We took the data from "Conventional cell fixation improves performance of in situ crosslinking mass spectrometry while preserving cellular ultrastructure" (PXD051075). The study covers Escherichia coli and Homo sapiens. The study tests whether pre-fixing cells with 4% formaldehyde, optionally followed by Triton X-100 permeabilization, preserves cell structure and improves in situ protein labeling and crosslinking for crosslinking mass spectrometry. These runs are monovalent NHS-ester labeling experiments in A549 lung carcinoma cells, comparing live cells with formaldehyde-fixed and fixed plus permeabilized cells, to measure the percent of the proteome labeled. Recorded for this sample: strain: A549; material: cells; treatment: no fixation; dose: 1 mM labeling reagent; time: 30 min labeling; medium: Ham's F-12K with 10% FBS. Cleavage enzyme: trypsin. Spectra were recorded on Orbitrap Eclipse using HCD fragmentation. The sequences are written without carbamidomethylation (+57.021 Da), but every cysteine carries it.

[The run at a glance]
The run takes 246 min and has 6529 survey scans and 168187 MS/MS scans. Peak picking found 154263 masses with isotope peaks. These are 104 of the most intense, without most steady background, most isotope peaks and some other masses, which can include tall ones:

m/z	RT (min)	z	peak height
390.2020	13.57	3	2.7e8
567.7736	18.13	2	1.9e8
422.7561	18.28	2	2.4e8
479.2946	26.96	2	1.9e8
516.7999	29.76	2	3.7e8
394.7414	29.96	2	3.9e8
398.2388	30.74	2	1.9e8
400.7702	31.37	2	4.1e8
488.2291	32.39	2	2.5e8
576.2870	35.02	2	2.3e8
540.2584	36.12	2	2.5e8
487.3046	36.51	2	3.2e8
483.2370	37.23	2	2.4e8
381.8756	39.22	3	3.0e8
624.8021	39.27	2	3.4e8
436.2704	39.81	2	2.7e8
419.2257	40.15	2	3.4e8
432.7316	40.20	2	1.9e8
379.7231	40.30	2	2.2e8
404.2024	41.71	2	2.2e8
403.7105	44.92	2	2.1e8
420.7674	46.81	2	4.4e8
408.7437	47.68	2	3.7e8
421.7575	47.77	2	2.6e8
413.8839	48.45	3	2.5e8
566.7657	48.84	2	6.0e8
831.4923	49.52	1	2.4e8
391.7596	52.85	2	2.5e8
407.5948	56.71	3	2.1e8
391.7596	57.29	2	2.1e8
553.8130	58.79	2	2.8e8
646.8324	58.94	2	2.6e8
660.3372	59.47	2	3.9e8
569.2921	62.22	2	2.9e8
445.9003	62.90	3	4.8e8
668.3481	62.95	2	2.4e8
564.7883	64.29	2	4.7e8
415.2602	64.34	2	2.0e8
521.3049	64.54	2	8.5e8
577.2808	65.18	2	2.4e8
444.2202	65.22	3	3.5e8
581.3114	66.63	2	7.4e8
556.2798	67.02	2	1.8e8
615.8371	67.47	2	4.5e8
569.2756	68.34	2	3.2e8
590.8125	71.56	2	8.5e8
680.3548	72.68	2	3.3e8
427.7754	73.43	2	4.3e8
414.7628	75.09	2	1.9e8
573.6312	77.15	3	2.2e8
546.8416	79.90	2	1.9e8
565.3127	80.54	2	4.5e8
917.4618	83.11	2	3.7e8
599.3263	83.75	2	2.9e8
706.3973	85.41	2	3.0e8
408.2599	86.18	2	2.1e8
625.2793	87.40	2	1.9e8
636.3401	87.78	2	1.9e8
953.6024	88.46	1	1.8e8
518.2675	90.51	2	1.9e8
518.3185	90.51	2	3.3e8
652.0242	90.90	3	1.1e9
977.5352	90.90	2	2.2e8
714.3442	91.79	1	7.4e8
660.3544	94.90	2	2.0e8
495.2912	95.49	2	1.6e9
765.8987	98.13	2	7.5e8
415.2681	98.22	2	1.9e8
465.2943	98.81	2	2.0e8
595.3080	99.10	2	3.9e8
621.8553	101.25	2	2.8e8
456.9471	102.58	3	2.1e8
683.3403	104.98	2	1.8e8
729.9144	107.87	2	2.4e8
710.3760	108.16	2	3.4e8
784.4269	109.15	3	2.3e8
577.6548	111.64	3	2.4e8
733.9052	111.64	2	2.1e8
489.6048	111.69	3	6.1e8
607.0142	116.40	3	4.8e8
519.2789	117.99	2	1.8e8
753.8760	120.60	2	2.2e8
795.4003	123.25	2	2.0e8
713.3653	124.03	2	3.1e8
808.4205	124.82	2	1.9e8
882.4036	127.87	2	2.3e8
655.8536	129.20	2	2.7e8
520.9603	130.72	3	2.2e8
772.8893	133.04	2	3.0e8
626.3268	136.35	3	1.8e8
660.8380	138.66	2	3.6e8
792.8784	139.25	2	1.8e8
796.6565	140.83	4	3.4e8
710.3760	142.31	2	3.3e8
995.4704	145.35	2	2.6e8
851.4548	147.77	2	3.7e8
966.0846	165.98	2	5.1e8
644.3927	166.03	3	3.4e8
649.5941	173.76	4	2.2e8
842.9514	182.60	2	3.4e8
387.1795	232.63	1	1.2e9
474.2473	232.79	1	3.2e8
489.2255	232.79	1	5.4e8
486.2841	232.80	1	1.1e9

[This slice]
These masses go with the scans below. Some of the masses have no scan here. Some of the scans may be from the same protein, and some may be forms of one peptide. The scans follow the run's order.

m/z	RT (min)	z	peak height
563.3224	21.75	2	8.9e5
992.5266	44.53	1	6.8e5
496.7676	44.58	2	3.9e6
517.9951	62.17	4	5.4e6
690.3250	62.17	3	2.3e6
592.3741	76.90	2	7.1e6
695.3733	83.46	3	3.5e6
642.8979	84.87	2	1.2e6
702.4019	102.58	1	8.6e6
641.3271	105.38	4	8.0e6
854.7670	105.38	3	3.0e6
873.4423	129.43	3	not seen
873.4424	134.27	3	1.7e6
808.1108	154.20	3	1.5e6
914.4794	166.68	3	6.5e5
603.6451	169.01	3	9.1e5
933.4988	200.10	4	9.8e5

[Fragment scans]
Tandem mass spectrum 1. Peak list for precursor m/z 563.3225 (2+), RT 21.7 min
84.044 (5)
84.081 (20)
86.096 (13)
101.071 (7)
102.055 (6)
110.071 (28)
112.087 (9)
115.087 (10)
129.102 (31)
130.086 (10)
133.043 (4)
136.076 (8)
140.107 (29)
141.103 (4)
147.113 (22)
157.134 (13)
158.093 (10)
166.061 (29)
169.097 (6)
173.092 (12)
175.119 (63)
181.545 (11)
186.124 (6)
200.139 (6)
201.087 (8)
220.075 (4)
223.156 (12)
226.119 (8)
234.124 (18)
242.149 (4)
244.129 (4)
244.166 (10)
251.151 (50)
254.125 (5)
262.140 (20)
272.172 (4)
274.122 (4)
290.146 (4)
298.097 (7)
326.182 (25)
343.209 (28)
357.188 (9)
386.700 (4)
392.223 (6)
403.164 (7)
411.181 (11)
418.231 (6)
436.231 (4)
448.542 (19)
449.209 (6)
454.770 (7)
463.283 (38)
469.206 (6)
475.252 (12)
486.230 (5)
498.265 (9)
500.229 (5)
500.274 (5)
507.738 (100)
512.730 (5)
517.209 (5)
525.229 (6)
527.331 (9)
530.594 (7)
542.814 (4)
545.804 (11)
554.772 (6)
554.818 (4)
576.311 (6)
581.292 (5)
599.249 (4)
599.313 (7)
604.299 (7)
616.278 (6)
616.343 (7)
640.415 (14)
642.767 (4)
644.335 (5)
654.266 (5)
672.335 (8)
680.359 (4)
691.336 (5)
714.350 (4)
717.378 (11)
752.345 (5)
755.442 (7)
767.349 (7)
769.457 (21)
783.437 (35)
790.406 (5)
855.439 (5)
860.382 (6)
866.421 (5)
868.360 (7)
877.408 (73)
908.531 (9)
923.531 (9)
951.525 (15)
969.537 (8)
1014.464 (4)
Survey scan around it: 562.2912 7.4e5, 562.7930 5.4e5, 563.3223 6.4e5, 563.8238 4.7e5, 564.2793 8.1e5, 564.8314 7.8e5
Top candidate: AERELK(prop)PAR (prob. 90%)
Protein: ATP synthase F(1) complex subunit gamma, mitochondrial (ATP5F1C, P36542)
Peaks accounted for: 175.119 y1, 463.283 y7++, 783.437 b6, 343.209 y3, 326.182 y3-NH3, 769.457 y6, 951.525 b8, 640.415 y5, 86.096 L/I immonium, 173.092 a2, 158.093 y1-NH3, 527.331 y4, 112.087 R-NH3 immonium, 908.531 y7-NH3, 923.531 a8, 357.188 b3, 201.087 b2, 755.442 a6, 454.770 y7-NH3++, 599.313 b5, 392.223 b6++, 469.206 b4-NH3, 102.055 E immonium, 486.230 b4, 84.044 E-H2O immonium

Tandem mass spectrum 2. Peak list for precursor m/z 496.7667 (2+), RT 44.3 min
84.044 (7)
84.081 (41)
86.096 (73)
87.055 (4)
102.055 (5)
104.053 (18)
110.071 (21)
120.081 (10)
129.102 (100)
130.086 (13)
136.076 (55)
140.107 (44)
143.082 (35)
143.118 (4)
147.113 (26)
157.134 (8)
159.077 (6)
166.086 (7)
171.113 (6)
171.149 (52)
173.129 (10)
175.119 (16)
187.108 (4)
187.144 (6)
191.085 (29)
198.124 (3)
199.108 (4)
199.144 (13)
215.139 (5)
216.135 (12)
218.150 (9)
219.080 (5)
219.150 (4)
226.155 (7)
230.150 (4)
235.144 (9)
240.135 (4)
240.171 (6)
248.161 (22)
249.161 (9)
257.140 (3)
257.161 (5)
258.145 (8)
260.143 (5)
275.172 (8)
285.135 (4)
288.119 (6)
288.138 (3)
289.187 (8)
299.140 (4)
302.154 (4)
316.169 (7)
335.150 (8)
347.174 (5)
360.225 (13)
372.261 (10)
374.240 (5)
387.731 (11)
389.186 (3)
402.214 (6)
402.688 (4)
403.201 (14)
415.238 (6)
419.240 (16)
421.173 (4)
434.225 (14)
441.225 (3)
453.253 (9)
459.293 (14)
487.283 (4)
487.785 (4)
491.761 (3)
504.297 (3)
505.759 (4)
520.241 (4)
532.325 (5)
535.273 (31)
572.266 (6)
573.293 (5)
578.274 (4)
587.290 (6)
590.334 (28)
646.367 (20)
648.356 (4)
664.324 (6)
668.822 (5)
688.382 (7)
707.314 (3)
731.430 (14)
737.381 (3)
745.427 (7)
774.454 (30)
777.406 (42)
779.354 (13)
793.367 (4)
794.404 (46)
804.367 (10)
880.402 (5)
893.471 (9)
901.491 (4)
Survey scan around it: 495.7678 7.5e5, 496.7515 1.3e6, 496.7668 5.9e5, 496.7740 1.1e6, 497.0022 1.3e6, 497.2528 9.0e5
Top candidate: SMK(prop)MVAAAK (prob. 90%)
Protein: ATP synthase F(1) complex subunit gamma, mitochondrial (ATP5F1C, P36542)
Peaks accounted for: 129.102 y1-H2O, 84.081 K-NH3 immonium, 774.454 y7, 191.085 a2, 590.334 y6, 147.113 y1, 104.053 M immonium, 403.201 b3, 459.293 y5, 360.225 y4, 130.086 y1-NH3, 387.731 y7++, 218.150 y2, 453.253 y8++, 289.187 y3, 219.080 b2, 230.150 y5++

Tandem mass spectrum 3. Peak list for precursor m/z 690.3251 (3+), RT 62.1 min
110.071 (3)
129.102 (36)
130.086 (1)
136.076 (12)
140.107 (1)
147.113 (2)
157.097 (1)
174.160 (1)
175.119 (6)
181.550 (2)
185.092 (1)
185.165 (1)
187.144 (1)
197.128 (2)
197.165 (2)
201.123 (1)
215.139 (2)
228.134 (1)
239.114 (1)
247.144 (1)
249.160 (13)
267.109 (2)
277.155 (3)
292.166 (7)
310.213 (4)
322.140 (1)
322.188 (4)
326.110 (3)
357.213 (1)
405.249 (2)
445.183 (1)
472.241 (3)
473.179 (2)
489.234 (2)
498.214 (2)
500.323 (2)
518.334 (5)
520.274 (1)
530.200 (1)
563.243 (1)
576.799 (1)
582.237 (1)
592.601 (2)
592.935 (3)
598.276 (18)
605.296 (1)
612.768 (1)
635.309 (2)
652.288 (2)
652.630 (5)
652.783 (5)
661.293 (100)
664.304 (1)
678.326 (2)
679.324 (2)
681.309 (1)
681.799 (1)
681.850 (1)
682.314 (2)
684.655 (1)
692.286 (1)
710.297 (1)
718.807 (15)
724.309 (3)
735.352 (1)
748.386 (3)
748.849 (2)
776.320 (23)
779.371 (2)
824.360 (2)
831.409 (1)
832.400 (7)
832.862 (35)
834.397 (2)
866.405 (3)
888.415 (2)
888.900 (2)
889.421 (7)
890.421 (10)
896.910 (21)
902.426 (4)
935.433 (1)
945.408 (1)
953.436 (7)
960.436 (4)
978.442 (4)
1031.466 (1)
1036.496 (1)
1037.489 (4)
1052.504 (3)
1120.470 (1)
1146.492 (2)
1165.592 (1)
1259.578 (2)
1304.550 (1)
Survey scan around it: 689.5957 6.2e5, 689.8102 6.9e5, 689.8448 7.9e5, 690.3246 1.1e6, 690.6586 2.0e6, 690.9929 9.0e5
Top candidate: IYKLDDPSCPRPECYR (prob. 99%)
Protein: Eukaryotic translation initiation factor 2 subunit 3 (EIF2S3, P41091)
Peaks accounted for: 661.293 y10++, 832.862 y13++, 776.320 y12++, 896.910 y14++, 598.276 y14+++, 718.807 y11++, 249.160 a2, 136.076 Y immonium, 292.166 internal YK, 175.119 y1, 652.630 y15+++, 652.783 y10-NH3++, 518.334 b4, 978.442 y15++, 960.436 y7-NH3, 472.241 internal KLDD, 277.155 b2, 724.309 y5, 748.386 b6, 498.214 y3, 652.288 y10-H2O++, 500.323 b4-H2O, 489.234 y7++, 405.249 b3, 710.297 y11-NH3++, 357.213 internal KLD, 1120.470 y8-NH3, 520.274 internal YKLD, 612.768 y9++, 157.097 internal PS-CO, 684.655 p-NH3+++, 1304.550 y10-NH3, 185.092 internal PS

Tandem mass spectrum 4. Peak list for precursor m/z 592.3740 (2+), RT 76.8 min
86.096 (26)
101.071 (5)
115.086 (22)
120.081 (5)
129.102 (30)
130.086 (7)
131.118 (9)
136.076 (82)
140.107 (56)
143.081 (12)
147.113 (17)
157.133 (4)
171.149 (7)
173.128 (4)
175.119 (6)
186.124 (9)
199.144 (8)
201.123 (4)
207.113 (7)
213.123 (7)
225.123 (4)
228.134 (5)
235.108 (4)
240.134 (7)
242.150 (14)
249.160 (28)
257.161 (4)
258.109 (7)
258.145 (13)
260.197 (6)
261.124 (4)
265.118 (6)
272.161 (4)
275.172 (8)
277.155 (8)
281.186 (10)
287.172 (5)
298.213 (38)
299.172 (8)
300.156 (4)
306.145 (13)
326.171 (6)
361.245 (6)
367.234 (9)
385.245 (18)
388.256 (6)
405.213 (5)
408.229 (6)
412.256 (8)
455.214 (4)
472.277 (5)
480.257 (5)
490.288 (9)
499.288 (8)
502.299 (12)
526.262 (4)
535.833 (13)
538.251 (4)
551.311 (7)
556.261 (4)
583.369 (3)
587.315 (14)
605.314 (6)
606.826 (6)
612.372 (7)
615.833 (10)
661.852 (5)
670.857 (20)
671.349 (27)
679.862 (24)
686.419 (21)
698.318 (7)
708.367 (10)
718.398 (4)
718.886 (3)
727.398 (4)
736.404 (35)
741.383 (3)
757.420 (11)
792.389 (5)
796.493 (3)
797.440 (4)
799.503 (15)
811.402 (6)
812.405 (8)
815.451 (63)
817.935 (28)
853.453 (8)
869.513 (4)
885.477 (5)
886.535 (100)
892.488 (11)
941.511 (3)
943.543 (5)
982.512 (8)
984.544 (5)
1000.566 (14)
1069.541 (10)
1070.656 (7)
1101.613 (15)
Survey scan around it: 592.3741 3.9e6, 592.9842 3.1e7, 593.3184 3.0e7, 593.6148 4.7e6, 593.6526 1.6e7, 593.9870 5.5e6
Top candidate: LK(prop)SIK(prop)NIQK (prob. 90%)
Protein: ATP synthase F(1) complex subunit gamma, mitochondrial (ATP5F1C, P36542)
Peaks accounted for: 886.535 y7, 298.213 b2, 129.102 y1-H2O, 86.096 L/I immonium, 686.419 y5, 385.245 b3, 147.113 y1, 799.503 y6, 535.833 y8++, 258.145 y2-NH3, 502.299 y4, 281.186 b2-NH3, 367.234 b3-H2O, 499.288 internal SIK(prop)N, 412.256 internal IK(prop)N, 275.172 y2, 130.086 y1-NH3, 1070.656 y8, 388.256 y3, 101.071 Q immonium, 257.161 y2-H2O, 869.513 y7-NH3, 796.493 b6, 583.369 p-H2O++

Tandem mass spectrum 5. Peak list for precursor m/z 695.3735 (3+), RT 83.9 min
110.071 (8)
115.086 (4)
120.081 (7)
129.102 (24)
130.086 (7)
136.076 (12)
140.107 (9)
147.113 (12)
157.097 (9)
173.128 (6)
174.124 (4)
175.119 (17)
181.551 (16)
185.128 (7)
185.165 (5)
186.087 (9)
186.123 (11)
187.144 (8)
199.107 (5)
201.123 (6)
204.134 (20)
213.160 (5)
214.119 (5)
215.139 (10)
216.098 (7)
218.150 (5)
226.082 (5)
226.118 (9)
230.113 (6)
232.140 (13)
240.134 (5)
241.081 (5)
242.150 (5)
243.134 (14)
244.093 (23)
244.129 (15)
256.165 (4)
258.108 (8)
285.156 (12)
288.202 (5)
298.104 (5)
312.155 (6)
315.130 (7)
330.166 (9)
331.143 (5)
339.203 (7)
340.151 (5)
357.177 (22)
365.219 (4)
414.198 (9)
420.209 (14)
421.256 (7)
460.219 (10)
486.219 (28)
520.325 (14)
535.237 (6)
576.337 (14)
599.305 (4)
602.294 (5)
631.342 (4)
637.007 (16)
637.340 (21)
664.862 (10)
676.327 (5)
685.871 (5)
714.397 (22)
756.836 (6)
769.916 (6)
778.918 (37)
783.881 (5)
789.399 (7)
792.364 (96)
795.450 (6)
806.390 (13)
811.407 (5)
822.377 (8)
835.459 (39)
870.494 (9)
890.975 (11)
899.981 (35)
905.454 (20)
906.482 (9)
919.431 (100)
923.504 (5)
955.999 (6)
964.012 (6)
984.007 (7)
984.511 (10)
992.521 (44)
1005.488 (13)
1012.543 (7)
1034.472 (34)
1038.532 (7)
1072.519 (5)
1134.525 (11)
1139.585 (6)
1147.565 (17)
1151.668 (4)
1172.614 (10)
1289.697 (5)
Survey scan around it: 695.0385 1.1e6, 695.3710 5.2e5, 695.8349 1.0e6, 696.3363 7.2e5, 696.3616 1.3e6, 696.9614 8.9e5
Top candidate: VGQEIEVRPGIVSK(prop)DSEGK at M+1 (prob. 90%)
Protein: Eukaryotic translation initiation factor 2 subunit 3 (EIF2S3, P41091)
Peaks accounted for: 992.521 y18++, 835.459 y15++, 778.918 y14++, 899.981 y16++, 129.102 a2, 714.397 y13++, 204.134 y2, 905.454 y8, 420.209 y4, 806.390 y7, 147.113 y1, 285.156 b3, 186.123 y2-H2O, 890.975 y16-H2O++, 1172.614 y11, 984.511 y18-NH3++ isotope, 664.862 y12++, 414.198 b4, 157.097 b2, 315.130 internal GQE, 984.007 y18-NH3++, 130.086 y1-NH3, 535.237 y5, 769.916 y14-H2O++, 964.012 y17++

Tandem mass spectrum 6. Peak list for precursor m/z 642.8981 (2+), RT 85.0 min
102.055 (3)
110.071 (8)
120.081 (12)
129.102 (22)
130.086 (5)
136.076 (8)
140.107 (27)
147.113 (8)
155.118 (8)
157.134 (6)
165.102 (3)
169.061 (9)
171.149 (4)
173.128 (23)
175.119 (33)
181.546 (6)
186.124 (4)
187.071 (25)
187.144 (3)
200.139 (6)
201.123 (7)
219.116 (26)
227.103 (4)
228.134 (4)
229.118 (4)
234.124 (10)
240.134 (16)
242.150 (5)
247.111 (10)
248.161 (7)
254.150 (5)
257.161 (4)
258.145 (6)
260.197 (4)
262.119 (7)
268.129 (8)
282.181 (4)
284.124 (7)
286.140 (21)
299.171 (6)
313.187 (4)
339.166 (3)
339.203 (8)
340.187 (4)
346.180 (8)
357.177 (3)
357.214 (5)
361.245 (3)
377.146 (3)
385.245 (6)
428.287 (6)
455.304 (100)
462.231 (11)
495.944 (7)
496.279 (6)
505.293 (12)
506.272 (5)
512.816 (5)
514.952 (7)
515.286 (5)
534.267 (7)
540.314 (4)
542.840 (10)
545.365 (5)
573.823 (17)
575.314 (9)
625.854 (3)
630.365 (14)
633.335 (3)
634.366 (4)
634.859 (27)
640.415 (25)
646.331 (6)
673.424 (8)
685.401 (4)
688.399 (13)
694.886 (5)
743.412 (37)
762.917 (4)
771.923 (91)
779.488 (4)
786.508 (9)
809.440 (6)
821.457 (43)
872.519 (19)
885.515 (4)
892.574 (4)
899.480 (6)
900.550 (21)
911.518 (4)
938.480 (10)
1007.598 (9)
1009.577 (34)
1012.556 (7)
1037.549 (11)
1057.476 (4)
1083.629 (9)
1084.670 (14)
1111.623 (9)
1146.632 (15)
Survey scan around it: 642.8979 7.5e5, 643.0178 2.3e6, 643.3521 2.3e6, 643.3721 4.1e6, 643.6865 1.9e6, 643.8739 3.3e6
Top candidate: SIK(prop)NIQK(prop)ITK (prob. 40%)
Protein: ATP synthase F(1) complex subunit gamma, mitochondrial (ATP5F1C, P36542), if the peptide is right
Peaks accounted for: 173.128 a2, 129.102 y1-H2O, 900.550 y7, 1084.670 y8, 542.840 y8++, 786.508 y6, 673.424 y5, 147.113 y1, 201.123 b2, 248.161 y2, 385.245 b3, 130.086 y1-NH3, 545.365 y4, 361.245 y3

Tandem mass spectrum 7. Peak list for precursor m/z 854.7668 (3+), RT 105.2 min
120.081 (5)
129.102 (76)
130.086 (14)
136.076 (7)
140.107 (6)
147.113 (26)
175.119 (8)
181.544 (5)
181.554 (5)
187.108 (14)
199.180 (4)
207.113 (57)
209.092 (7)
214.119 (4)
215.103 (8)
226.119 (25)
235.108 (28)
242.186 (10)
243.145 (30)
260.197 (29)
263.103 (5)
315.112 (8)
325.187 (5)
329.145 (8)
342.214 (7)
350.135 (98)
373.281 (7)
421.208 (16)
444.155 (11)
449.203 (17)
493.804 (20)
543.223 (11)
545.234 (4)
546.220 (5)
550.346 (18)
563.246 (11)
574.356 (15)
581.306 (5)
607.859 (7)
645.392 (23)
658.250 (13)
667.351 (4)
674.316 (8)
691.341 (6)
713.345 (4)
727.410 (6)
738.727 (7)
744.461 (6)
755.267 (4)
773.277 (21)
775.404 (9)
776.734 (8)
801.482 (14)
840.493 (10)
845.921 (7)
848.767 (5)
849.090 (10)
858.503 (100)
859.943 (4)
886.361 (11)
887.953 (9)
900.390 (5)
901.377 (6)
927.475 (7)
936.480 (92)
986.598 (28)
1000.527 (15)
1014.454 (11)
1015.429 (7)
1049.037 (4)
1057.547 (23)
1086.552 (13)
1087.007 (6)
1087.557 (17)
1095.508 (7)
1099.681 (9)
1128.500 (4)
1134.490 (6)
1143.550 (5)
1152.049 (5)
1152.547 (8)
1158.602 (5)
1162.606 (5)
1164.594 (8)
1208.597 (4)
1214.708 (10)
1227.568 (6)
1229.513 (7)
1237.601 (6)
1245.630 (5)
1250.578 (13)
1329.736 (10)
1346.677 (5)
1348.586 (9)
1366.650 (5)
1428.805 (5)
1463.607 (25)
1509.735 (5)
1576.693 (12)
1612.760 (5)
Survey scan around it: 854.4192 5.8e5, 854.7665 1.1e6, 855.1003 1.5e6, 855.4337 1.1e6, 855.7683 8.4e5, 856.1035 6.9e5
Top candidate: SFDVNKPGCEVDDLKGGVAGGSILK (prob. 99%)
Protein: Eukaryotic translation initiation factor 2 subunit 3 (EIF2S3, P41091) (or a close relative)
Peaks accounted for: 858.503 y10, 350.135 b3, 936.480 y19++, 129.102 y1-H2O, 207.113 a2, 243.145 internal NK, 260.197 y2, 235.108 b2, 986.598 y11, 147.113 y1, 1463.607 b13, 1057.547 y21++, 645.392 y7, 493.804 y11++, 550.346 y12++, 449.203 b4, 421.208 a4, 1000.527 y20++, 574.356 y6, 801.482 y9, 187.108 internal DV-CO, 130.086 y1-NH3, 658.250 internal PGCEVD, 1576.693 b14, 563.246 b5, 543.223 internal PGCEV, 444.155 internal PGCE, 1329.736 y14, 242.186 y2-H2O, 849.090 p-NH3+++, 1214.708 y13, 840.493 y10-H2O, 1348.586 b12, 1099.681 y12, 887.953 y18++, 674.316 b6-NH3, 329.145 internal DVN, 1164.594 y23++, 776.734 y23+++, 215.103 internal DV, 315.112 internal PGC, 1152.547 b23++ isotope, 1095.508 b22++, 373.281 y3, 927.475 y19-H2O++, 607.859 y13++, 342.214 internal VNK, 691.341 b6, 1134.490 b10, 744.461 y8, 120.081 F immonium, 263.103 internal FD, 848.767 p-H2O+++, 546.220 b5-NH3, 1152.049 b23++, 1428.805 y15, 1049.037 y21-NH3++, 1208.597 b24++, 214.119 internal VN, 545.234 b5-H2O

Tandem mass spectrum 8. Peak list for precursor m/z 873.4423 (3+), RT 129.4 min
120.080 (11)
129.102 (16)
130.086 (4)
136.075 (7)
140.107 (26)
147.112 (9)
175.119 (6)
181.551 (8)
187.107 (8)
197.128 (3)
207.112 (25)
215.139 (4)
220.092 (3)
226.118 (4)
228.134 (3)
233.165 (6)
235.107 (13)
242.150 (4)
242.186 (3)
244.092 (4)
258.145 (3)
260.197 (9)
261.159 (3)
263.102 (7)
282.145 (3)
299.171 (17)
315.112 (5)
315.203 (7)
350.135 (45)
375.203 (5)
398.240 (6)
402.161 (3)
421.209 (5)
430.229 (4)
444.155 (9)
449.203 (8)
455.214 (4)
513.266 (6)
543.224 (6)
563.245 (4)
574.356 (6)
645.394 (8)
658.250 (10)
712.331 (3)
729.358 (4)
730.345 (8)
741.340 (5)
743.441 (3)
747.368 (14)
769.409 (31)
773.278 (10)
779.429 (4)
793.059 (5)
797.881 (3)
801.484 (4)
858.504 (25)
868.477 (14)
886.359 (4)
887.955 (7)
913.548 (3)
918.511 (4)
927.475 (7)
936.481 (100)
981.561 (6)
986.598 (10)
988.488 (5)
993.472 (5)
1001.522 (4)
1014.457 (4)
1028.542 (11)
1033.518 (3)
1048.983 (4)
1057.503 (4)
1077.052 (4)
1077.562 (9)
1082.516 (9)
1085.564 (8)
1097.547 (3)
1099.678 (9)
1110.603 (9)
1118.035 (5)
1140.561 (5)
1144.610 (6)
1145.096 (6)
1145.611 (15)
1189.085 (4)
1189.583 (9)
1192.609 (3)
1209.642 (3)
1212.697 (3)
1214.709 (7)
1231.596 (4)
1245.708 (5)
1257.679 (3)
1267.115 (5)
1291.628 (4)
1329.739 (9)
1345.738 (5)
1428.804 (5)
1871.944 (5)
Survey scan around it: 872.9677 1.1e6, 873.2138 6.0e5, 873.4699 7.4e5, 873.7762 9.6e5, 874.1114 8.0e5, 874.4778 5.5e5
Relative to scan 7, this peptide measures about 56.03 Da heavier. Recurring here: scan 7's y10, y11, y12, y13, y14, y15, y18++ and y19++. Shifted by that mass, divided by the ion's charge: scan 7's b6 to 747.368, y20++ to 1028.542, y21++ to 1085.564, y23++ to 1192.609.
Top candidate: SFDVNK(prop)PGCEVDDLKGGVAGGSILK (prob. 90%)
Protein: Eukaryotic translation initiation factor 2 subunit 3 (EIF2S3, P41091) (or a close relative)
Peaks accounted for: 936.481 y19++, 350.135 b3, 207.112 a2, 858.504 y10, 299.171 internal NK(prop), 129.102 y1-H2O, 747.368 b6, 235.107 b2, 1028.542 y20++, 120.080 F immonium, 658.250 internal PGCEVD, 986.598 y11, 1077.562 y21-NH3++ isotope, 260.197 y2, 1329.739 y14, 444.155 internal PGCE, 147.112 y1, 1099.678 y12, 730.345 b6-NH3, 645.394 y7, 1085.564 y21++, 449.203 b4, 887.955 y18++, 1214.709 y13, 263.102 internal FD, 927.475 y19-H2O++, 574.356 y6, 513.266 internal DVNK(prop), 398.240 internal VNK(prop), 543.224 internal PGCEV, 315.112 internal PGC, 421.209 a4, 1428.804 y15, 1871.944 y19, 563.245 b5, 1077.052 y21-NH3++, 801.484 y9, 130.086 y1-NH3, 779.429 y16++, 729.358 b6-H2O, 228.134 internal GVA, 1192.609 y23++, 258.145 internal GSI, 242.186 y2-H2O

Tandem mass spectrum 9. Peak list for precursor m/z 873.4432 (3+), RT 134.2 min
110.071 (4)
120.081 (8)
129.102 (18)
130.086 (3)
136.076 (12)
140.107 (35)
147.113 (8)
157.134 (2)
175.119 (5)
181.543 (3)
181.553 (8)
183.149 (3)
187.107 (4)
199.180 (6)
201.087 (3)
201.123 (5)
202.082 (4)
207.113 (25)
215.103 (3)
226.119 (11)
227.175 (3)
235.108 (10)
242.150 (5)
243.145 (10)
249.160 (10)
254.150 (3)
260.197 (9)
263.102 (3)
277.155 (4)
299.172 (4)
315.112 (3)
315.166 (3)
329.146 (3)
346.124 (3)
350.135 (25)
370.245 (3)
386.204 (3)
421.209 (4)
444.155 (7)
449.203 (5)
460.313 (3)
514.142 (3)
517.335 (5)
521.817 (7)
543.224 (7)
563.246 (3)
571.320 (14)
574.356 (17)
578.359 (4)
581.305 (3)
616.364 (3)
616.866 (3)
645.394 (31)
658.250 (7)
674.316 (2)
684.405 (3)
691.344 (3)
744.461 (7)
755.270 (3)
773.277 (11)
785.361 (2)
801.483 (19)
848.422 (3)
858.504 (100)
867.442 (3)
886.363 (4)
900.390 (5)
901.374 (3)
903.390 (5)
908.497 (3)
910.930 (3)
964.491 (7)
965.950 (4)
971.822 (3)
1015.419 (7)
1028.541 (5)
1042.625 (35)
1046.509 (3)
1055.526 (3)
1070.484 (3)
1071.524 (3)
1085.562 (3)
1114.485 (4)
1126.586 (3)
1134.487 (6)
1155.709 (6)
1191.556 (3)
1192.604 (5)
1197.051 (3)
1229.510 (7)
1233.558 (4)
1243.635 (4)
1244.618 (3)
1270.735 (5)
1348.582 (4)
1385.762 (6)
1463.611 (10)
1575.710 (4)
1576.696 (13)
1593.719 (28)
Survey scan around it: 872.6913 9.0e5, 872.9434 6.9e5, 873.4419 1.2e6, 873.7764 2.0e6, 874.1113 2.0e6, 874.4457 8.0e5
The same precursor as scan 8, but 5 min later. A modification may sit on another residue here, which would move the fragments between the two sites. Recurring here: that scan's y2, y6, y7, y9, y10, y20++, y21++ and y23++.
Top candidate: SFDVNKPGCEVDDLK(prop)GGVAGGSILK (prob. 90%)
Protein: Eukaryotic translation initiation factor 2 subunit 3 (EIF2S3, P41091) (or a close relative)
Peaks accounted for: 858.504 y10, 1042.625 y11, 645.394 y7, 350.135 b3, 207.113 a2, 801.483 y9, 129.102 y1-H2O, 574.356 y6, 1576.696 b14, 1463.611 b13, 243.145 internal NK, 235.108 b2, 260.197 y2, 147.113 y1, 120.081 F immonium, 744.461 y8, 964.491 y19++, 658.250 internal PGCEVD, 521.817 y11++, 444.155 internal PGCE, 543.224 internal PGCEV, 1385.762 y14, 199.180 internal IL-CO, 1155.709 y12, 1134.487 b10, 242.150 internal K(prop)G, 449.203 b4, 1028.541 y20++, 1192.604 y23++, 201.123 internal SI, 517.335 y5, 1270.735 y13, 299.172 internal K(prop)GG, 421.209 a4, 187.107 internal DV-CO, 578.359 y12++, 1348.582 b12, 202.082 internal GGS, 1233.558 b11, 215.103 internal DV, 227.175 internal IL, 563.246 b5, 329.146 internal DVN, 1085.562 y21++, 460.313 y4, 263.102 internal FD, 315.112 internal PGC, 691.344 b6, 867.442 p-H2O+++, 130.086 y1-NH3, 315.166 internal GGSI, 1126.586 y22-NH3++, 674.316 b6-NH3

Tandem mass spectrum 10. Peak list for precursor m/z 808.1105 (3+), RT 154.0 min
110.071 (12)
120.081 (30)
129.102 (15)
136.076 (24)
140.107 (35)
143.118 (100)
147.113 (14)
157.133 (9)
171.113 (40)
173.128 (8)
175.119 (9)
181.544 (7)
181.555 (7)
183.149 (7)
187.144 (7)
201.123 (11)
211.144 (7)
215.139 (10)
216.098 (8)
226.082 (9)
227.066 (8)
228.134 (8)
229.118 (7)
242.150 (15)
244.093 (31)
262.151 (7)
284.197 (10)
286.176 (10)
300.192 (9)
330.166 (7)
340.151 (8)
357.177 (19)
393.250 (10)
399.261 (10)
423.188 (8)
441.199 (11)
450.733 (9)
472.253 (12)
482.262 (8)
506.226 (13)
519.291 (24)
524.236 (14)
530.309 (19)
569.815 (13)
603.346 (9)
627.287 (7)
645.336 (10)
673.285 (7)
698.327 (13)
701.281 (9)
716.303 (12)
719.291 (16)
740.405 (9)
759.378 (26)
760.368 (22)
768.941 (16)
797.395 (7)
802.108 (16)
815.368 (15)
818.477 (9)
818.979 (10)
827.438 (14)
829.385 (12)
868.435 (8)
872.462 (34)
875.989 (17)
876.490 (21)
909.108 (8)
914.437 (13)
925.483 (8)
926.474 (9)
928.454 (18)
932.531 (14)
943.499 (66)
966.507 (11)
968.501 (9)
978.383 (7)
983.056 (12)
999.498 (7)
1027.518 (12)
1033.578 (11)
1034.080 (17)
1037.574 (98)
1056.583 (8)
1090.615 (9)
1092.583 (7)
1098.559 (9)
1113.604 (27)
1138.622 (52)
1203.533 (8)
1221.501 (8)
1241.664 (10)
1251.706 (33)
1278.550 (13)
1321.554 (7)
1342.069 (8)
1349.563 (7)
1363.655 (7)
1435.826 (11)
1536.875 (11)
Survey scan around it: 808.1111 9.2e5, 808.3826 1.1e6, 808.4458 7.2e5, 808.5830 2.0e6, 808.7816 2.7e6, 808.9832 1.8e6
Top candidate: QDLTTLDVTK(prop)LTPLSHEVISR (prob. 90%)
Protein: Eukaryotic translation initiation factor 2 subunit 3 (EIF2S3, P41091) (or a close relative)
Peaks accounted for: 1037.574 y9, 1138.622 y10, 1251.706 y11, 244.093 b2, 519.291 y9++, 876.490 y15++ isotope, 357.177 b3, 875.989 y15++, 1034.080 y18++ isotope, 768.941 y13++, 802.108 p-H2O+++, 827.438 y7, 932.531 y16++, 569.815 y10++, 983.056 y17++, 110.071 H immonium, 966.507 b17-NH3++, 441.199 b4-NH3, 1033.578 y18++, 1536.875 y13, 1435.826 y12, 818.979 y14++ isotope, 399.261 internal TK(prop)L, 300.192 internal VIS, 603.346 y5, 175.119 y1, 740.405 y6, 226.082 b2-H2O, 818.477 y14++, 227.066 b2-NH3, 868.435 b8-H2O, 340.151 b3-NH3, 216.098 a2, 330.166 internal DLT, 262.151 y2

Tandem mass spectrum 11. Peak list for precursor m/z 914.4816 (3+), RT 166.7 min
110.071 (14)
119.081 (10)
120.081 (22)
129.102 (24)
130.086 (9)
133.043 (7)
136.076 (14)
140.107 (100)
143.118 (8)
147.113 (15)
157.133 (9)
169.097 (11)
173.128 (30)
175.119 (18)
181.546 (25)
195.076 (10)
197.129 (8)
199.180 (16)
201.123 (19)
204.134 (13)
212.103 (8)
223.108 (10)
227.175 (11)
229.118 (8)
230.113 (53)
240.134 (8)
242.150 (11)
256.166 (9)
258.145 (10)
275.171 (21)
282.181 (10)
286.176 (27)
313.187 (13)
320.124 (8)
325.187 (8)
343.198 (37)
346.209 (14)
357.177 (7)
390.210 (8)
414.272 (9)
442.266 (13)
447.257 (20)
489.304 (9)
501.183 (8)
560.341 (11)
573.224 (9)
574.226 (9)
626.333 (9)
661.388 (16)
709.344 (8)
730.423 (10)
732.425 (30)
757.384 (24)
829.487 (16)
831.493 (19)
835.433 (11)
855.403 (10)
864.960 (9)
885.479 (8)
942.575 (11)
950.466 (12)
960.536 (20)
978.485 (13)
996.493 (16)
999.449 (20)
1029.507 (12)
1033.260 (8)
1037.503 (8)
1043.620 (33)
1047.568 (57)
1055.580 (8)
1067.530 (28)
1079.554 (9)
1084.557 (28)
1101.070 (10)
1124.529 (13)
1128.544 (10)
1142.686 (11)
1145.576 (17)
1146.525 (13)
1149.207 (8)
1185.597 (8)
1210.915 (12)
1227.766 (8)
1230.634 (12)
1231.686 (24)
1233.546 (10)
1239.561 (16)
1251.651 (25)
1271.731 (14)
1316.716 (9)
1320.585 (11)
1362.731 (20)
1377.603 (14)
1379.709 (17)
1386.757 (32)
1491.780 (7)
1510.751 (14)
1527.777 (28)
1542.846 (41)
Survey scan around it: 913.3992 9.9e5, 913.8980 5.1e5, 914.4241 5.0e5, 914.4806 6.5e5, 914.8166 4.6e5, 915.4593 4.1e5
Top candidate: GLCGAIHSSIAK(prop)QMK(prop)SEVATLTAAGK (prob. 90%)
Protein: ATP synthase F(1) complex subunit gamma, mitochondrial (ATP5F1C, P36542)
Peaks accounted for: 1047.568 y11, 732.425 y8, 1067.530 b11, 286.176 internal ATL, 1251.651 b12, 129.102 y1-H2O, 1231.686 y12, 275.171 y3, 960.536 y10, 447.257 y5, 1362.731 y13, 831.493 y9, 1379.709 b13, 661.388 y7, 996.493 b10, 147.113 y1, 1510.751 b14, 110.071 H immonium, 346.209 y4, 204.134 y2, 978.485 b10-H2O, 560.341 y6, 242.150 internal GAI, 258.145 y3-NH3, 626.333 b12++, 130.086 y1-NH3, 864.960 y16-NH3++, 709.344 b7, 143.118 a2, 133.043 C(cam) immonium

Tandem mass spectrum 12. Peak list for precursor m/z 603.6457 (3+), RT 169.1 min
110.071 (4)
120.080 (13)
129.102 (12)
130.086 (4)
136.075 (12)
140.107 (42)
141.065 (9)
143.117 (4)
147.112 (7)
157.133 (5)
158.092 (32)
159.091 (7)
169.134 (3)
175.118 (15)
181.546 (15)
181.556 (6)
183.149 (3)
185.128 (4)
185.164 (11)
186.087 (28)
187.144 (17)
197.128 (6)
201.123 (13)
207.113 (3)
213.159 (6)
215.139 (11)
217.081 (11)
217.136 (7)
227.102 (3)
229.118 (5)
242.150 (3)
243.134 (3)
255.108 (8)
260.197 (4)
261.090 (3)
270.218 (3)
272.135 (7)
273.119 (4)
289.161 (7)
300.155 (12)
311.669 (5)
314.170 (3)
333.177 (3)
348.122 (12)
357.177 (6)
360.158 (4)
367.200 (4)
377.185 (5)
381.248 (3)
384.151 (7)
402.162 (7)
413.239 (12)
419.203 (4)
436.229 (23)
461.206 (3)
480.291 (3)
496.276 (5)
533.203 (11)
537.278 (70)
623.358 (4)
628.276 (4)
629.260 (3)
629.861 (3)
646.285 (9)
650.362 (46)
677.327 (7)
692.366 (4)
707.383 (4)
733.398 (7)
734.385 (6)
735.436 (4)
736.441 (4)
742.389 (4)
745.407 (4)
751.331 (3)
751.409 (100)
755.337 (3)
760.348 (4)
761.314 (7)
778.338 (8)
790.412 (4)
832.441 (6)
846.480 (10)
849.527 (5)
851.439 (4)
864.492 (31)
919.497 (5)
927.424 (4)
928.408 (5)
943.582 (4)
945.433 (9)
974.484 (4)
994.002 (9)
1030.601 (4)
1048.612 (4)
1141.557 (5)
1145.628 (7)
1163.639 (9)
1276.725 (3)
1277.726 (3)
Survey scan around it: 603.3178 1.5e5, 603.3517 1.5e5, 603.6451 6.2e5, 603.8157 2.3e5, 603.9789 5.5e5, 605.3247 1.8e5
Top candidate: NASEMIDK(prop)LTLTFNR (prob. 90%)
Protein: ATP synthase F(1) complex subunit gamma, mitochondrial (ATP5F1C, P36542)
Peaks accounted for: 751.409 y6, 537.278 y4, 650.362 y5, 158.092 a2, 864.492 y7, 186.087 b2, 436.229 y3, 187.144 internal LT-CO, 175.118 y1, 201.123 internal ID-CO, 120.080 F immonium, 300.155 internal DK(prop), 348.122 internal SEM, 413.239 internal IDK(prop), 533.203 b5, 217.081 internal SE, 215.139 internal LT, 846.480 y7-H2O, 945.433 b8, 646.285 b6, 1163.639 y9, 255.108 b3-H2O, 761.314 b7, 384.151 b4-H2O, 1145.628 y9-H2O, 402.162 b4, 733.398 y6-H2O, 289.161 y2, 272.135 y2-NH3, 197.128 internal LT-H2O, 734.385 y6-NH3, 229.118 internal ID, 928.408 b8-NH3, 1141.557 b10-H2O, 1030.601 y8-H2O, 628.276 b6-H2O, 1048.612 y8, 927.424 b8-H2O, 360.158 internal MID, 367.200 y6-H2O++, 273.119 b3, 419.203 y3-NH3, 629.861 y10-H2O++, 1277.726 y10 isotope, 629.260 b6-NH3, 461.206 internal SEMI, 1276.725 y10, 261.090 internal EM

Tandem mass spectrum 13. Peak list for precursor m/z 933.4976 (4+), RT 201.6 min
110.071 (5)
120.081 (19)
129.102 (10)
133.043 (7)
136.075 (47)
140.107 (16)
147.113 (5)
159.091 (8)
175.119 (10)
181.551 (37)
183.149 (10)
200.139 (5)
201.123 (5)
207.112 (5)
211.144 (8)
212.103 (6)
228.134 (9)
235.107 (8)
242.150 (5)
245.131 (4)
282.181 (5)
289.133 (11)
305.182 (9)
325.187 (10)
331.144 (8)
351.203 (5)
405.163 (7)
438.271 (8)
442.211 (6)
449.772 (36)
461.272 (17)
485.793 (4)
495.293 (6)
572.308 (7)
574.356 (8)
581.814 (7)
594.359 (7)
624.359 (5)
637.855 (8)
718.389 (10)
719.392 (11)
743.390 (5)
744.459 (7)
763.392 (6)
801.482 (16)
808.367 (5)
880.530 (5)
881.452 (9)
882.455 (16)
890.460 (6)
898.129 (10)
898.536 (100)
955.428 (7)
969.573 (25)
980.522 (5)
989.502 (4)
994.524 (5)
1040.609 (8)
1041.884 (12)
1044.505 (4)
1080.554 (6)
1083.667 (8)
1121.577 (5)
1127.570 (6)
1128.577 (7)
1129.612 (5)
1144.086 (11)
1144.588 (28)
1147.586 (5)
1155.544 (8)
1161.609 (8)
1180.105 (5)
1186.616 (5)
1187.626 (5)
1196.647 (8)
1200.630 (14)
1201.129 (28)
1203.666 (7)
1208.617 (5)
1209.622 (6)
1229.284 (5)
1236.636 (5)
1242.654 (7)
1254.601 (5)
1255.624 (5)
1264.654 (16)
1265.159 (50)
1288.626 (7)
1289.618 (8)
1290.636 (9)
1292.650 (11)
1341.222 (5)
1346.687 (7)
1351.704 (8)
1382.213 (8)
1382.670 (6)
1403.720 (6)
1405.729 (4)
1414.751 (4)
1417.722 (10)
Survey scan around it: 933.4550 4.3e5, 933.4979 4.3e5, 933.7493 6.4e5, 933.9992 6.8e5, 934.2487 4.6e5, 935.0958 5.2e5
Top candidate: LMCKPIFSK(prop)IVSLFAEHNDLQYAAPGGLIGVGTK (prob. 85%)
Protein: Eukaryotic translation initiation factor 2 subunit 3 (EIF2S3, P41091)
Peaks accounted for: 898.536 y10, 136.075 Y immonium, 449.772 y10++, 1144.588 b9-NH3, 1201.129 b20++ isotope, 969.573 y11, 120.081 F immonium, 461.272 y5, 1264.654 b21++, 801.482 y9, 1200.630 b20++, 1144.086 b19++, 289.133 internal CK, 325.187 internal PGGL, 183.149 internal PI-CO, 129.102 y1-H2O, 305.182 y3, 228.134 internal GGL, 235.107 internal FS, 211.144 internal PI, 1040.609 y12, 574.356 y6, 637.855 b10++, 438.271 internal PGGLI, 1161.609 b9, 572.308 b9-H2O++, 744.459 y8, 405.163 b3, 1203.666 y13, 133.043 C(cam) immonium, 212.103 internal PGG, 890.460 b7, 495.293 internal PGGLIG, 1127.570 y22-NH3++, 147.113 y1, 110.071 H immonium, 880.530 y10-H2O, 207.112 internal FS-CO, 743.390 b6, 201.123 internal SL, 242.150 internal LQ, 245.131 b2

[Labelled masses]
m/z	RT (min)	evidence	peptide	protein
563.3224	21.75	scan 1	AERELK(prop)PAR	ATP5F1C
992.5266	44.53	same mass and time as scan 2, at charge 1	SMK(prop)MVAAAK	ATP5F1C
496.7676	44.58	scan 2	SMK(prop)MVAAAK	ATP5F1C
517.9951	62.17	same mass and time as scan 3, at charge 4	IYKLDDPSCPRPECYR	EIF2S3
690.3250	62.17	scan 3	IYKLDDPSCPRPECYR	EIF2S3
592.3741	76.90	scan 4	LK(prop)SIK(prop)NIQK	ATP5F1C
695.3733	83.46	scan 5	VGQEIEVRPGIVSK(prop)DSEGK at M+1	EIF2S3
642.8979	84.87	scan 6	SIK(prop)NIQK(prop)ITK (only a guess)	ATP5F1C, if the peptide is right
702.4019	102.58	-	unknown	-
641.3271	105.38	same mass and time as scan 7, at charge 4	SFDVNKPGCEVDDLKGGVAGGSILK	EIF2S3 (or a close relative)
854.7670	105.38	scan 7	SFDVNKPGCEVDDLKGGVAGGSILK	EIF2S3 (or a close relative)
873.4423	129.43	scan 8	SFDVNK(prop)PGCEVDDLKGGVAGGSILK	EIF2S3 (or a close relative)
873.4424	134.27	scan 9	SFDVNKPGCEVDDLK(prop)GGVAGGSILK	EIF2S3 (or a close relative)
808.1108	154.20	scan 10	QDLTTLDVTK(prop)LTPLSHEVISR	EIF2S3 (or a close relative)
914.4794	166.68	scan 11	GLCGAIHSSIAK(prop)QMK(prop)SEVATLTAAGK	ATP5F1C
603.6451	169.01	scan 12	NASEMIDK(prop)LTLTFNR	ATP5F1C
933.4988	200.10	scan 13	LMCKPIFSK(prop)IVSLFAEHNDLQYAAPGGLIGVGTK	EIF2S3

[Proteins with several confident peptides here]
- Scans 1, 2, 4, 11 and 12: 5 peptides of ATP synthase F(1) complex subunit gamma, mitochondrial (ATP5F1C, P36542). These scans cover residues 35-43, 47-55, 59-67, 101-126 and 263-277 of its 298 residues. Scan 6 may belong here too.
- Scans 3, 5, 7, 8, 9, 10 and 13: 5 peptides of Eukaryotic translation initiation factor 2 subunit 3 (EIF2S3, P41091). These scans cover residues 18-38, 88-103, 261-285 and 290-342 of its 472 residues. 2 of the peptides could also come from a close relative.